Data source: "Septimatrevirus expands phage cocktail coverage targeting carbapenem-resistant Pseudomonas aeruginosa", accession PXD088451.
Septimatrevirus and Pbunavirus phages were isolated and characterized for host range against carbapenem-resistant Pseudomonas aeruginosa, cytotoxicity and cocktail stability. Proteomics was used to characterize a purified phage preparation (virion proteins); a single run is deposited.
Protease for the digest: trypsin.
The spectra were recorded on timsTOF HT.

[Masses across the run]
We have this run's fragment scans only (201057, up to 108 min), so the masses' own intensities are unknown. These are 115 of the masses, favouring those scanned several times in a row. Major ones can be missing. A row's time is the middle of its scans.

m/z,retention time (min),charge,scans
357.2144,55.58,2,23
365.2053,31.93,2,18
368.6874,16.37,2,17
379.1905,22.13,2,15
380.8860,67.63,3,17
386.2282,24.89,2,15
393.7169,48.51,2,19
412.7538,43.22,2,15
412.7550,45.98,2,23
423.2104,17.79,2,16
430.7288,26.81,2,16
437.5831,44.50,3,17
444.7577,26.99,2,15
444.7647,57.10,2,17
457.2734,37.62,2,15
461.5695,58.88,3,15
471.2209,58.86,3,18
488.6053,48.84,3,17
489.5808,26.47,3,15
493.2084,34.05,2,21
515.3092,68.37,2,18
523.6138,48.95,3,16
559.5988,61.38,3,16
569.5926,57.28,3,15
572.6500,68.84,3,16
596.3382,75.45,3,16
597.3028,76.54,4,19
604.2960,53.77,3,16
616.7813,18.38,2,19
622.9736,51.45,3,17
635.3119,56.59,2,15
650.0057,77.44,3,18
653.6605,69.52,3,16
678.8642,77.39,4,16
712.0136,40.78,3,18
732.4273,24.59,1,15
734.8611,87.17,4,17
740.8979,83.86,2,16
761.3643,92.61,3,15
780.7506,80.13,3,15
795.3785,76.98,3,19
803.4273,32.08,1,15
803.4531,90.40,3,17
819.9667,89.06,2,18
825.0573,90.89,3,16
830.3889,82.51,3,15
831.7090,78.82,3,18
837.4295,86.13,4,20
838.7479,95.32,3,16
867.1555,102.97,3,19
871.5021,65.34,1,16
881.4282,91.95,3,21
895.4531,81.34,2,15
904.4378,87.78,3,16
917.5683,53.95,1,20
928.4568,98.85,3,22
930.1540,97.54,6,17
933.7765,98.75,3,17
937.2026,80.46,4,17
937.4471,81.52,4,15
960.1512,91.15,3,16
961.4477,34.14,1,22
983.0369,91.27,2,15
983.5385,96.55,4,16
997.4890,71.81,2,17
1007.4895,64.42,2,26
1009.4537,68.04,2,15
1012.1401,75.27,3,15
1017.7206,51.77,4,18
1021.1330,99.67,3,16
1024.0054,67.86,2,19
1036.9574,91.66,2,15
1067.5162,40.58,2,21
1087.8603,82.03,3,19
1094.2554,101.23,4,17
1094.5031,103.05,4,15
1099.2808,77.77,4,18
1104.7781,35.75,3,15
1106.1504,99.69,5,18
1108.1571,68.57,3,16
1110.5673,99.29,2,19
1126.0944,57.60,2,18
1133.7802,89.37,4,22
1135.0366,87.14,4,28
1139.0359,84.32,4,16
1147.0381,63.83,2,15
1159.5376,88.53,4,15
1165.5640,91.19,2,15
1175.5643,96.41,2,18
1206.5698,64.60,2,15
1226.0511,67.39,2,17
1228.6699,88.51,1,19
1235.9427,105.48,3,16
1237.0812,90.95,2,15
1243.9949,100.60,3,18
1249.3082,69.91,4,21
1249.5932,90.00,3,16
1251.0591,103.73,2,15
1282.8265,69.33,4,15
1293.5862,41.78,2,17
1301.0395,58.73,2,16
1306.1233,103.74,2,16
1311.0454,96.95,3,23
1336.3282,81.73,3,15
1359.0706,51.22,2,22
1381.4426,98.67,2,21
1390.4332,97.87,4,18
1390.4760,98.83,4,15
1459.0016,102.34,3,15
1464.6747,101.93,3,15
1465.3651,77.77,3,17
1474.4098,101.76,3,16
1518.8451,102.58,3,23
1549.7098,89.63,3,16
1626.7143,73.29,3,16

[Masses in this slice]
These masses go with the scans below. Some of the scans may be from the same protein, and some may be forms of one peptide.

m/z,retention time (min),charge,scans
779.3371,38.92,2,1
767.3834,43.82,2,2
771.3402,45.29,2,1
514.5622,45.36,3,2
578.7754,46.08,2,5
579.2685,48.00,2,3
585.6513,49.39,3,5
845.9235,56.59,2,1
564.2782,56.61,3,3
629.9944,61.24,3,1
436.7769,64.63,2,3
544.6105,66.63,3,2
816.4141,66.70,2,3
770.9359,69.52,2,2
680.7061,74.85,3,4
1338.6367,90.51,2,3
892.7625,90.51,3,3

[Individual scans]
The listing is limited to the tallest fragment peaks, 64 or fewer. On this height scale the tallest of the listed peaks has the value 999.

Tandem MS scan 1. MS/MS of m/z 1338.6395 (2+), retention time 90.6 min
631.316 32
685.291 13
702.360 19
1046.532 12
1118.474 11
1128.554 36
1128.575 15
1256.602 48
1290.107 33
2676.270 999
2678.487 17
What each peak is:
631.316  y5
702.360  y6 +A
1128.554  y10
685.291  b6
1256.602  b11
2676.270  prec
Candidates, best first: {"GQC(+57.02)PEIVDMLIYEPETVAAQQER": "low"}
Source protein: Tail assembly protein (A0A6M4B7A6, Pseudomonas phage Epa15), if the peptide is right

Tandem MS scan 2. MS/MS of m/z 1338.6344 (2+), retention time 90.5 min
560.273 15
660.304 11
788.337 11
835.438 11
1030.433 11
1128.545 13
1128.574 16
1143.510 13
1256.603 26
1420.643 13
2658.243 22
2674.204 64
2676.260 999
What each peak is:
560.273  y4
1128.574  y10
1420.643  y12 +YE
1030.433  b9
1143.510  b10 +L
1256.603  b11 +I
2676.260  prec
Candidates, best first: {"GQC(+57.02)PEIVDMLIYEPETVAAQQER": "low"}
Source protein: Tail assembly protein (A0A6M4B7A6, Pseudomonas phage Epa15), if the peptide is right

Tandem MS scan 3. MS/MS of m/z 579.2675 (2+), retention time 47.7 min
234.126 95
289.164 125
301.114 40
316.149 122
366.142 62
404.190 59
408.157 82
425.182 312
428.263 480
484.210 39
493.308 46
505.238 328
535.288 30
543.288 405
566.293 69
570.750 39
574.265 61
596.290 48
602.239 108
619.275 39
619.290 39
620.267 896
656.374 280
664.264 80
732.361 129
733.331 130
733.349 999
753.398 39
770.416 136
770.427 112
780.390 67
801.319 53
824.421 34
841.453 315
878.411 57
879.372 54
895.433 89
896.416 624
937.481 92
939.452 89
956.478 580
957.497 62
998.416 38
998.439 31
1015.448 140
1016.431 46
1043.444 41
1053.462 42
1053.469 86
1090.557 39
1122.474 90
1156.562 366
What each peak is:
289.164  y2 +NR
404.190  y3 +D
505.238  y4 +T
620.267  y5 +N(+0.98)
733.349  y6 +I
896.416  y7 +Y
425.182  b3 +NFY
878.411  y7-H2O
408.157  b3-NH3
234.126  a2
570.750  prec-NH3²⁺
Candidates, best first: {"NFYIN(+0.98)TDNR": "high"}

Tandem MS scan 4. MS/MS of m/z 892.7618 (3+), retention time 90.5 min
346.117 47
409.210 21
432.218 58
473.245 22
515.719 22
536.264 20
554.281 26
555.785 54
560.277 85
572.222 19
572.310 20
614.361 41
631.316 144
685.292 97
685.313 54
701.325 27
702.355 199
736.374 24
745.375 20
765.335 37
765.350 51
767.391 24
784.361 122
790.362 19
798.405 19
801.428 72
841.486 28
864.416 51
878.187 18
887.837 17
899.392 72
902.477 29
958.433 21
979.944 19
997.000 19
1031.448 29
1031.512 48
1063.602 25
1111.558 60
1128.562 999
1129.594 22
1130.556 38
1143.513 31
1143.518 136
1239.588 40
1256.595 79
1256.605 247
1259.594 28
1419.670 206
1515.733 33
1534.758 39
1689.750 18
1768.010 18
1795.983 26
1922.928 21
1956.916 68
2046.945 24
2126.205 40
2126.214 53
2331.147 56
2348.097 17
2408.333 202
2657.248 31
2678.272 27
What each peak is:
432.218  y3 +QER
560.277  y4 +Q
631.316  y5 +A
702.355  y6 +A
801.428  y7 +V
902.477  y8 +T
1031.512  y9 +E
1128.562  y10 +P
767.391  y13²⁺ +IYE
2331.147  y20
346.117  b3 +GQC(+57.02)
572.222  b5 +PE
685.292  b6 +I
784.361  b7 +V
899.392  b8 +D
1143.518  b10 +ML
1256.605  b11 +I
1419.670  b12 +Y
685.313  y6-NH3
1111.558  y10-NH3
555.785  y10-H2O²⁺
1515.733  y13-H2O
1239.588  b11-NH3
1956.916  b17-H2O
473.245  DMLI internal
554.281  PEIVD internal
Candidates, best first: {"GQC(+57.02)PEIVDMLIYEPETVAAQQER": "high"}
Source protein: Tail assembly protein (A0A6M4B7A6, Pseudomonas phage Epa15)

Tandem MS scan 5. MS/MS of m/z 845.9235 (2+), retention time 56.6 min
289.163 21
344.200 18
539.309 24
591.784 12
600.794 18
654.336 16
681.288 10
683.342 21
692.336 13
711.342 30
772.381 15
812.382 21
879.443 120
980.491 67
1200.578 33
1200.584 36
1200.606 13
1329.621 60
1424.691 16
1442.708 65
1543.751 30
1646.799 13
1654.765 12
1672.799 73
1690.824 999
What each peak is:
289.163  y2 +NR
539.309  y4 +HL
654.336  y5 +D
879.443  y7 +PQ
980.491  y8 +T
1200.578  y10 +GY
600.794  y10²⁺
1329.621  y11 +E
1442.708  y12 +L
1543.751  y13 +T
772.381  y13²⁺
711.342  b6
812.382  b7 +T
591.784  y10-H2O²⁺
1424.691  y12-H2O
344.200  b3-H2O
683.342  a6
1690.824  prec
Candidates, best first: {"FTLEGYTPQDHLNR": "fairly high"}

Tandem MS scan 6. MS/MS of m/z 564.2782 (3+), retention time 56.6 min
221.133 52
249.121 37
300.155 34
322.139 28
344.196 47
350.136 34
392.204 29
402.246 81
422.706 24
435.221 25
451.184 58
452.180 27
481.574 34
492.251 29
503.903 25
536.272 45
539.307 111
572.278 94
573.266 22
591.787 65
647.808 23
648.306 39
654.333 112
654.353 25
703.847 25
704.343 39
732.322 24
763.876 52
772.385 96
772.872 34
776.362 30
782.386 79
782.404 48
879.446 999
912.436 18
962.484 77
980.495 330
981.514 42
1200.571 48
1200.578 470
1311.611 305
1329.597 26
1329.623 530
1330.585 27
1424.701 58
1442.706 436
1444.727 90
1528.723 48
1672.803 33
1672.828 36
The same neutral mass as scan 5, at another charge and at about the same time. Shared peaks include scan 5's y4, y5, y7, y8, y10, y11, y12 and y13²⁺.
What each peak is:
402.246  y3 +LNR
539.307  y4 +H
654.333  y5 +D
782.386  y6 +Q
879.446  y7 +P
980.495  y8 +T
572.278  y9²⁺ +Y
1200.578  y10 +G
1329.623  y11 +E
1442.706  y12 +L
481.574  y12³⁺
772.385  y13²⁺ +T
249.121  b2 +FT
962.484  y8-H2O
591.787  y10-H2O²⁺
1311.611  y11-H2O
1424.701  y12-H2O
763.876  y13-NH3²⁺
344.196  b3-H2O
300.155  LEG internal
322.139  GYT internal
350.136  EGY internal
451.184  EGYT internal
Candidates, best first: {"FTLEGYTPQDHLNR": "high"}

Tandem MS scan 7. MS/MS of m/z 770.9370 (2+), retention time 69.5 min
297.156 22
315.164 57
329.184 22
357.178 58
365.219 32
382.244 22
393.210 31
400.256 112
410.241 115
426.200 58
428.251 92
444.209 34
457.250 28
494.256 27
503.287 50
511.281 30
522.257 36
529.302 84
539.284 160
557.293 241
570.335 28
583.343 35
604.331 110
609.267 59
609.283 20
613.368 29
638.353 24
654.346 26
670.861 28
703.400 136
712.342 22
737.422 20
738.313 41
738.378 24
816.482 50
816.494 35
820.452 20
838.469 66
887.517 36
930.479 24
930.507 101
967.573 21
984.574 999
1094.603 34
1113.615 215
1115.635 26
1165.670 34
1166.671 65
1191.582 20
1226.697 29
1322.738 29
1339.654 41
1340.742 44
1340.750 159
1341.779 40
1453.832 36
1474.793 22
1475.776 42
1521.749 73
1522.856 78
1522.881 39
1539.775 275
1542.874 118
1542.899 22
What each peak is:
503.287  y4
604.331  y5 +T
703.400  y6 +V
816.482  y7 +I
887.517  y8 +A
984.574  y9 +P
1113.615  y10 +E
1226.697  y11 +L
1340.742  y13 +GG
1453.832  y14 +I
315.164  b4
428.251  b5 +L
557.293  b6 +E
654.346  b7 +P
838.469  b9 +AI
1322.738  y13-H2O
297.156  b4-H2O
410.241  b5-H2O
539.284  b6-H2O
820.452  b9-H2O
400.256  a5
529.302  a6
329.184  VTQ internal
357.178  QVE internal
Candidates, best first: {"SIGGLEPAIVTQVEK": "high"}
Another precursor seems to contribute: VTFNM(+15.99)PYGPEVIR (2+), giving b5 609.267, y5 613.368, y8 930.507, y10 1191.582

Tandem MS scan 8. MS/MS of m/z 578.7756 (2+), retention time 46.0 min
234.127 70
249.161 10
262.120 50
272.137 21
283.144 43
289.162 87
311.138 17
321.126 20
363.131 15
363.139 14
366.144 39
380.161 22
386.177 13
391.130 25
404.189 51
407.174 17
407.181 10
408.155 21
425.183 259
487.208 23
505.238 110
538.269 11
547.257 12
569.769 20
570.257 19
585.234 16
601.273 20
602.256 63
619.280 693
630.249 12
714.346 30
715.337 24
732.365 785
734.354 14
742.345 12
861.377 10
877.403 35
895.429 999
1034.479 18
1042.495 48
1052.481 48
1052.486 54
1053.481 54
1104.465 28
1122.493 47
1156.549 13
Compared with scan 3, the neutral mass is about 0.98 Da lighter. Shared peaks include that scan's b3, y2, y3 and y4. Moved by the same mass: that scan's y5 to 619.280, y6 to 732.365, y7 to 895.429.
What each peak is:
289.162  y2 +NR
404.189  y3 +D
505.238  y4 +T
619.280  y5 +N
732.365  y6 +I
895.429  y7 +Y
1042.495  y8 +F
262.120  b2 +NF
425.183  b3 +Y
538.269  b4 +I
272.137  y2-NH3
386.177  y3-H2O
601.273  y5-H2O
602.256  y5-NH3
714.346  y6-H2O
715.337  y6-NH3
407.174  b3-H2O
408.155  b3-NH3
234.127  a2
569.769  prec-H2O²⁺
570.257  prec-NH3²⁺
283.144  FY-CO internal
311.138  FY internal
Candidates, best first: {"NFYINTDNR": "high"}

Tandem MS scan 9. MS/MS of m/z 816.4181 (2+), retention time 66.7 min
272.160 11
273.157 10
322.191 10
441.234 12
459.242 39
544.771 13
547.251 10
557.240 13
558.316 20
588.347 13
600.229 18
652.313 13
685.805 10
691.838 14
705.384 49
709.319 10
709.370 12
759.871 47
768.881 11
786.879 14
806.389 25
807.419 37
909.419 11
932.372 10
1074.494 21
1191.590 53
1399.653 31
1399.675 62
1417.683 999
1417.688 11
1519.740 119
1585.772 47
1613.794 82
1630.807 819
What each peak is:
322.191  y2 +FR
459.242  y3 +H
558.316  y4 +V
705.384  y5 +F
1191.590  y10
1417.688  y12 +PE
759.871  y13²⁺ +T
441.234  b4
652.313  y11-NH3²⁺
1399.675  y12-H2O
Candidates, best first: {"ITPESGNDLFVHFR": "fairly high"}

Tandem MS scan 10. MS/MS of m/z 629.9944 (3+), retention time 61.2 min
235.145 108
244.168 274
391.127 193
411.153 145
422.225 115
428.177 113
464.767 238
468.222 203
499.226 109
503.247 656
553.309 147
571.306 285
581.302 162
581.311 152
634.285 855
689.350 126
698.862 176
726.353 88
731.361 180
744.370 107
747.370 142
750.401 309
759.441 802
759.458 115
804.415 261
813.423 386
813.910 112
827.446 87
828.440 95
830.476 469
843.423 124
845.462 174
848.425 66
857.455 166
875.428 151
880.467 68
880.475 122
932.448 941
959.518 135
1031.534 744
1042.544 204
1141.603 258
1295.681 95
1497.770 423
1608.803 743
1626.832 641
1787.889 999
What each peak is:
244.168  y2 +PK
503.247  y5 +GSD
634.285  y6 +M
747.370  y7 +I
875.428  y9 +GA
932.448  y10 +G
1295.681  y13 +HLL
698.862  y14²⁺ +T
1497.770  y15 +T
813.423  y16²⁺ +Q
843.423  b7
422.225  b7²⁺
1141.603  b11
571.306  b11²⁺
1608.803  y16-NH3
804.415  y16-H2O²⁺
813.910  b16-H2O²⁺
235.145  a2
391.127  MGSD internal
468.222  QTTH internal
Candidates, best first: {"VYQTTHLLGGAIMGSDPK": "high"}

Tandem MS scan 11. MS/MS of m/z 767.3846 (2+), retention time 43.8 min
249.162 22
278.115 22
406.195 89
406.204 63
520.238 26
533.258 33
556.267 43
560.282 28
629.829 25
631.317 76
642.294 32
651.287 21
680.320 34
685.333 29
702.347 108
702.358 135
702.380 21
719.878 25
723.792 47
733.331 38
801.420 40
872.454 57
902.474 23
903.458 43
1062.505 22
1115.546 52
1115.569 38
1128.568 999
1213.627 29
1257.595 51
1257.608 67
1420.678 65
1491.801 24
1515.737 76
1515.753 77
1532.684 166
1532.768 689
Relative to scan 4, the neutral mass is about 1142.51 Da lighter. The peaks in common include scan 4's y4, y5, y6, y7, y8 and y10.
What each peak is:
560.282  y4
631.317  y5 +A
702.358  y6 +A
801.420  y7 +V
902.474  y8 +T
1128.568  y10 +PE
1257.608  y11 +E
1420.678  y12 +Y
406.195  b3 +IYE
733.331  b6 +PET
903.458  b8 +VA
685.333  y6-NH3
556.267  y10-NH3²⁺
249.162  a2
Candidates, best first: {"IYEPETVAAQQER": "high"}
Source protein: Tail assembly protein (A0A6M4B7A6, Pseudomonas phage Epa15)

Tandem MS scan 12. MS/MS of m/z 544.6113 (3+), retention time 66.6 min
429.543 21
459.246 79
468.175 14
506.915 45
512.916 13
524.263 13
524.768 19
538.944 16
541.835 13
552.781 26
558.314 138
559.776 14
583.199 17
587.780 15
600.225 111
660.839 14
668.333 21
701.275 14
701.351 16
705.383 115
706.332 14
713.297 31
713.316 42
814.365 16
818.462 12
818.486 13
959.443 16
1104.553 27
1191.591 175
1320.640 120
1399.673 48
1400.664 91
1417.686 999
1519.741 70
The same neutral mass as scan 9, in a different charge state and at about the same time. Shared peaks include that scan's y3, y4, y5, y10 and y12.
What each peak is:
459.246  y3 +HFR
558.314  y4 +V
705.383  y5 +F
818.462  y6 +L
524.263  y8²⁺ +ND
1104.553  y9 +G
552.781  y9²⁺
1191.591  y10 +S
1320.640  y11 +E
1417.686  y12 +P
506.915  y13³⁺ +T
814.365  b8
587.780  y10-NH3²⁺
1399.673  y12-H2O
1400.664  y12-NH3
538.944  prec-NH3³⁺
600.225  PESGND internal
Candidates, best first: {"ITPESGNDLFVHFR": "high"}

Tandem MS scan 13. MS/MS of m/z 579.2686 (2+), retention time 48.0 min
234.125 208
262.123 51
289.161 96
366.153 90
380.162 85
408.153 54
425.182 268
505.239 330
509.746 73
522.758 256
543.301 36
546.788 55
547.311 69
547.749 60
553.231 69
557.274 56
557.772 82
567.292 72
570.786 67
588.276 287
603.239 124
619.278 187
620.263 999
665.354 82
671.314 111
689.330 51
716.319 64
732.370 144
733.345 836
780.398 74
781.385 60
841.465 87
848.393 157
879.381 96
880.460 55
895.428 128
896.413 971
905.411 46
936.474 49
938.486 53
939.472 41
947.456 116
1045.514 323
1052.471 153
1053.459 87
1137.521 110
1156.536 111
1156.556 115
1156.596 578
Same precursor as scan 3 and at about the same time. The peaks in common include that scan's b3, y2, y4, y5, y6 and y7.
What each peak is:
289.161  y2 +NR
505.239  y4 +TD
620.263  y5 +N(+0.98)
733.345  y6 +I
896.413  y7 +Y
262.123  b2 +NF
425.182  b3 +Y
603.239  y5-NH3
716.319  y6-NH3
879.381  y7-NH3
408.153  b3-NH3
234.125  a2
Candidates, best first: {"NFYIN(+0.98)TDNR": "fairly high"}

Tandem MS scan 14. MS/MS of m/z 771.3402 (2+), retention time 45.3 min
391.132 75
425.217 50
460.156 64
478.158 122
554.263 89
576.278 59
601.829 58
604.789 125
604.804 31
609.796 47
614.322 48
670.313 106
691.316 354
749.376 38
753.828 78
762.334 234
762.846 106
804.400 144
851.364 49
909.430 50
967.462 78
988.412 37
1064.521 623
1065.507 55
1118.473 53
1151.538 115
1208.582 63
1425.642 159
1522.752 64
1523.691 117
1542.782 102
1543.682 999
What each peak is:
425.217  y3 +SYR
554.263  y4 +E
691.316  y5 +H
804.400  y6 +I
967.462  y7 +Y
1064.521  y8 +P
1151.538  y9 +S
576.278  y9²⁺
1208.582  y10 +G
604.789  y10²⁺
670.313  y11²⁺ +M
391.132  b4
478.158  b5 +S
851.364  b8 +PYI
988.412  b9 +H
460.156  b5-H2O
762.334  prec-H2O²⁺
Candidates, best first: {"DSMGSPYIHESYR": "high"}
Source protein: Tail assembly protein (A0A6M4B7A6, Pseudomonas phage Epa15)

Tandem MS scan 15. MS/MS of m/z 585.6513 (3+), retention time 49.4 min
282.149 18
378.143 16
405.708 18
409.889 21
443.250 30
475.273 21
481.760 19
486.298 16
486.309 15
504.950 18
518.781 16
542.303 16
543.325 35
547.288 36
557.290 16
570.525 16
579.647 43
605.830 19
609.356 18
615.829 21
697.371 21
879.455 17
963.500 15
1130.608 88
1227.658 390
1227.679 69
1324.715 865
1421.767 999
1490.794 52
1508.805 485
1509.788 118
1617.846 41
What each peak is:
486.309  y4
543.325  y5 +G
481.760  y9²⁺
1130.608  y11 +PA
1227.658  y12 +P
1324.715  y13 +P
1421.767  y14 +P
1508.805  y15 +S
557.290  y11-NH3²⁺
1490.794  y15-H2O
579.647  prec-H2O³⁺
Candidates, best first: {"FVSPPPPAPANHGPLTR": "high"}

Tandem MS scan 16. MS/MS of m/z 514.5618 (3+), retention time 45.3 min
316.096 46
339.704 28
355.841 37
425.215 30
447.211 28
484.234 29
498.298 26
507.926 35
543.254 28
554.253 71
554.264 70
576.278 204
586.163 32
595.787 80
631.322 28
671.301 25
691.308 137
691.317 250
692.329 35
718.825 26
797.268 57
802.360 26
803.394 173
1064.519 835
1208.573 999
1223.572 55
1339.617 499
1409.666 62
The same neutral mass as scan 14, at another charge and at about the same time. Recurring here: scan 14's y3, y4, y5, y8, y9²⁺ and y10.
What each peak is:
425.215  y3 +SYR
554.253  y4 +E
691.317  y5 +H
484.234  y7²⁺ +YI
1064.519  y8 +P
576.278  y9²⁺ +S
1208.573  y10 +G
1339.617  y11 +M
447.211  y11³⁺
595.787  y10-H2O²⁺
316.096  b3-H2O
543.254  YIHE internal
Candidates, best first: {"DSMGSPYIHESYR": "high"}
Source protein: Tail assembly protein (A0A6M4B7A6, Pseudomonas phage Epa15)

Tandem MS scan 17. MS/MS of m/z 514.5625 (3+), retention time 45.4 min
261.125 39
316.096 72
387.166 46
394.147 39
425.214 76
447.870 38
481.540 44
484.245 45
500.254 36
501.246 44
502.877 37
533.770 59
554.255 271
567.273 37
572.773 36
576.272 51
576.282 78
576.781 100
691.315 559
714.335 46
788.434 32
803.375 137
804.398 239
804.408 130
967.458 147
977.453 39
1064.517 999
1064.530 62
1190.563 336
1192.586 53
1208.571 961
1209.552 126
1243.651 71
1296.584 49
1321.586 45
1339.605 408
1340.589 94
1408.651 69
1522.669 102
Same neutral mass as scan 14, at another charge and at about the same time. The peaks in common include scan 14's y3, y4, y5, y6, y7, y8, y9²⁺ and y10.
What each peak is:
425.214  y3 +SYR
554.255  y4 +E
691.315  y5 +H
804.398  y6 +I
967.458  y7 +Y
1064.517  y8 +P
576.282  y9²⁺ +S
1208.571  y10 +G
1339.605  y11 +M
567.273  y9-H2O²⁺
1190.563  y10-H2O
1321.586  y11-H2O
316.096  b3-H2O
261.125  PY internal
576.781  y9²⁺ 13C
Candidates, best first: {"DSMGSPYIHESYR": "high"}
Source protein: Tail assembly protein (A0A6M4B7A6, Pseudomonas phage Epa15)

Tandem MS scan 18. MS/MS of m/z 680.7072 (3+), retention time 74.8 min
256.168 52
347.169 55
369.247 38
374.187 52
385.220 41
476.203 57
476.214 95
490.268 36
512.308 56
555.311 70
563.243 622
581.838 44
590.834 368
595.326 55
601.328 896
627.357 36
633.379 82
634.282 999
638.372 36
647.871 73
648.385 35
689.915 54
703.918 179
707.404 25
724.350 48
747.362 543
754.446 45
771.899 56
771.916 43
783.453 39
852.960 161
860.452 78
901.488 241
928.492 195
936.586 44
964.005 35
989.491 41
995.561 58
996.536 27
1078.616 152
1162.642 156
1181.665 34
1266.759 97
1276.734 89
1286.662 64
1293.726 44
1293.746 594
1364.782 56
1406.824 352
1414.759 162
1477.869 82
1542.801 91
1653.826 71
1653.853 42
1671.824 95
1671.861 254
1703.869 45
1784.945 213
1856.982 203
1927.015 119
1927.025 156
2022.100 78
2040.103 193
What each peak is:
347.169  y3 +DGR
476.214  y4 +E
563.243  y5 +S
634.282  y6 +A
747.362  y7 +L
374.187  y7²⁺
860.452  y8 +L
989.491  y9 +E
1286.662  y12 +PLS
1414.759  y13 +K
1542.801  y14 +Q
771.916  y14²⁺
1671.861  y15 +E
1784.945  y16 +L
928.492  y17²⁺ +A
1927.015  y18 +A
964.005  y18²⁺
256.168  b3 +LAA
369.247  b4 +L
754.446  b7 +EQK
590.834  b11²⁺
1293.746  b12 +L
1406.824  b13 +L
703.918  b13²⁺
1477.869  b14 +A
1653.853  y15-H2O
1162.642  b11-H2O
638.372  b12-H2O²⁺
2040.103  prec
Candidates, best first: {"LAALEQKPLSELLASEDGR": "high"}

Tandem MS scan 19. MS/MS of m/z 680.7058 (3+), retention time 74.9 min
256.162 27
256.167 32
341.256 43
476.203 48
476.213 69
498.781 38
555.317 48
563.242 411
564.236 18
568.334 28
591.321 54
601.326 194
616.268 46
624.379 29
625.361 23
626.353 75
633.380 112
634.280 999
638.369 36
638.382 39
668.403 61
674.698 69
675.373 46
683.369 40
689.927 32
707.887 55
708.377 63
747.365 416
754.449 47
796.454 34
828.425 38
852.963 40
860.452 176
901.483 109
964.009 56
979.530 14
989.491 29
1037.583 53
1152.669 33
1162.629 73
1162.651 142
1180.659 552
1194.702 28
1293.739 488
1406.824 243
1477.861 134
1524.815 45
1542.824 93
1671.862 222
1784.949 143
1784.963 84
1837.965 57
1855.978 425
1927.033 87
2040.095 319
Same precursor as scan 18 and at about the same time. Recurring here: that scan's y7, y8, y9, y14, y15, y16, y18 and y18²⁺.
What each peak is:
476.213  y4
563.242  y5 +S
634.280  y6 +A
747.365  y7 +L
860.452  y8 +L
989.491  y9 +E
707.887  y13²⁺
1542.824  y14 +Q
1671.862  y15 +E
1784.949  y16 +L
1855.978  y17 +A
1927.033  y18 +A
964.009  y18²⁺
256.167  b3 +LAA
626.353  b6 +LEQ
754.449  b7 +K
1180.659  b11
1293.739  b12 +L
1406.824  b13 +L
1477.861  b14 +A
616.268  y6-H2O
1524.815  y14-H2O
1837.965  y17-H2O
1162.651  b11-H2O
638.369  b12-H2O²⁺
1152.669  a11
674.698  prec-H2O³⁺
2040.095  prec
Candidates, best first: {"LAALEQKPLSELLASEDGR": "high"}

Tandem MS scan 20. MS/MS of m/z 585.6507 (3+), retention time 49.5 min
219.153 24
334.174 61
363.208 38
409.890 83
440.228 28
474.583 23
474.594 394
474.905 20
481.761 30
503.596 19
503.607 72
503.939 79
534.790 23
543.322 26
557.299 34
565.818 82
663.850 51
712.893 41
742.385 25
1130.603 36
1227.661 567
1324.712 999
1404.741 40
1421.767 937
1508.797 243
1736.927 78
Same precursor as scan 15 and at about the same time. Recurring here: scan 15's y5, y9²⁺, y11, y12, y13, y14 and y15.
What each peak is:
543.322  y5
481.761  y9²⁺
1130.603  y11 +PA
565.818  y11²⁺
1227.661  y12 +P
1324.712  y13 +P
1421.767  y14 +P
474.594  y14³⁺
1508.797  y15 +S
503.607  y15³⁺
334.174  b3 +FVS
557.299  y11-NH3²⁺
1404.741  y14-NH3
219.153  a2
503.939  y15³⁺ 13C
Candidates, best first: {"FVSPPPPAPANHGPLTR": "fairly high"}

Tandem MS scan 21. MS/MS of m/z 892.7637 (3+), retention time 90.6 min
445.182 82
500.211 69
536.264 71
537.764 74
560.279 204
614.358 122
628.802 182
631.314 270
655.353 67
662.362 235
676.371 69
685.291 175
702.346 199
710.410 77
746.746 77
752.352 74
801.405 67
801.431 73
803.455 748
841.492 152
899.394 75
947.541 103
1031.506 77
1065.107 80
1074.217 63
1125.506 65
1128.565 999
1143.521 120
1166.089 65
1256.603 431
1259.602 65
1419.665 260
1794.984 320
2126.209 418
The same precursor as scan 4 and at about the same time. Recurring here: scan 4's b11, b12, y4, y5, y6, y7, y9 and y10.
What each peak is:
560.279  y4
631.314  y5 +A
702.346  y6 +A
801.431  y7 +V
1031.506  y9 +ET
1128.565  y10 +P
1166.089  y20²⁺
685.291  b6
899.394  b8 +VD
1143.521  b10 +ML
1256.603  b11 +I
1419.665  b12 +Y
1125.506  b10-H2O
Candidates, best first: {"GQC(+57.02)PEIVDMLIYEPETVAAQQER": "high"}
Source protein: Tail assembly protein (A0A6M4B7A6, Pseudomonas phage Epa15)

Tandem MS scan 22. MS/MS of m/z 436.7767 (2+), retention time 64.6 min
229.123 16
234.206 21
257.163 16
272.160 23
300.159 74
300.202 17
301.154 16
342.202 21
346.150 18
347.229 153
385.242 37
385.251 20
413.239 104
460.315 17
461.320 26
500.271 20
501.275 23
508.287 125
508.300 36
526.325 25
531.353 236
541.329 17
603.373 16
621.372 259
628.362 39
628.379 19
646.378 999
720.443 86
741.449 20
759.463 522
What each peak is:
347.229  y3 +LSK
460.315  y4 +L
531.353  y5 +A
646.378  y6 +D
759.463  y7 +L
342.202  b3 +LLD
413.239  b4 +A
526.325  b5 +L
628.362  y6-H2O
741.449  y7-H2O
Candidates, best first: {"LLDALLSK": "high"}

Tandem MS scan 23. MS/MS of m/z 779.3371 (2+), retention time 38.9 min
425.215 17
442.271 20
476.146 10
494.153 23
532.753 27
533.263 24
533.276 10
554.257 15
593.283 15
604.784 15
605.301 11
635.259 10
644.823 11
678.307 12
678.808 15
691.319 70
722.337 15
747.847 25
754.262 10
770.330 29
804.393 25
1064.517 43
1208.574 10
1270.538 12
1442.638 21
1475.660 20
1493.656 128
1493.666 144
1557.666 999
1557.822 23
Relative to scan 14, the neutral mass is about 15.99 Da heavier. Shared peaks include that scan's y3, y4, y5, y6, y8, y10 and y10²⁺. Moved by the same mass, divided by the ion's charge: scan 14's b5 to 494.153, y11²⁺ to 678.307.
What each peak is:
425.215  y3 +SYR
554.257  y4 +E
691.319  y5 +H
804.393  y6 +I
1064.517  y8 +PY
532.753  y8²⁺
1208.574  y10 +GS
604.784  y10²⁺
678.307  y11²⁺ +M(+15.99)
1442.638  y12 +S
494.153  b5
754.262  b7 +PY
476.146  b5-H2O
770.330  prec-H2O²⁺
1557.666  prec
678.808  y11²⁺ 13C
Candidates, best first: {"DSM(+15.99)GSPYIHESYR": "high"}
Source protein: Tail assembly protein (A0A6M4B7A6, Pseudomonas phage Epa15)

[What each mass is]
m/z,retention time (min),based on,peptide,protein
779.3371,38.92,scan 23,DSM(+15.99)GSPYIHESYR,Tail assembly protein (A0A6M4B7A6)
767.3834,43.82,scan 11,IYEPETVAAQQER,Tail assembly protein (A0A6M4B7A6)
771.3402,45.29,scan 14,DSMGSPYIHESYR,Tail assembly protein (A0A6M4B7A6)
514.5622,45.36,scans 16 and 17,DSMGSPYIHESYR,Tail assembly protein (A0A6M4B7A6)
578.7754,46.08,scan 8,NFYINTDNR,-
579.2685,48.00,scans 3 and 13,NFYIN(+0.98)TDNR,-
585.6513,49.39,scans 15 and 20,FVSPPPPAPANHGPLTR,-
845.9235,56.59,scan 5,FTLEGYTPQDHLNR,-
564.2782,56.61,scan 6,FTLEGYTPQDHLNR,-
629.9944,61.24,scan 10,VYQTTHLLGGAIMGSDPK,-
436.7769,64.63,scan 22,LLDALLSK,-
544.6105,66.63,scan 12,ITPESGNDLFVHFR,-
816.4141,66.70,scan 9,ITPESGNDLFVHFR,-
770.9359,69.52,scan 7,SIGGLEPAIVTQVEK,-
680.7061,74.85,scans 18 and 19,LAALEQKPLSELLASEDGR,-
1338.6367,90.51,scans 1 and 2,GQC(+57.02)PEIVDMLIYEPETVAAQQER (uncertain),"Tail assembly protein (A0A6M4B7A6), if the peptide is right"
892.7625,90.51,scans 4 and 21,GQC(+57.02)PEIVDMLIYEPETVAAQQER,Tail assembly protein (A0A6M4B7A6)

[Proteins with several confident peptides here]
- Scans 4, 11, 14, 16, 17, 21 and 23: 3 peptides of Tail assembly protein (A0A6M4B7A6, Pseudomonas phage Epa15). These scans cover residues 18-30 and 49-71 of its 72 residues. Scans 1 and 2 may belong here too.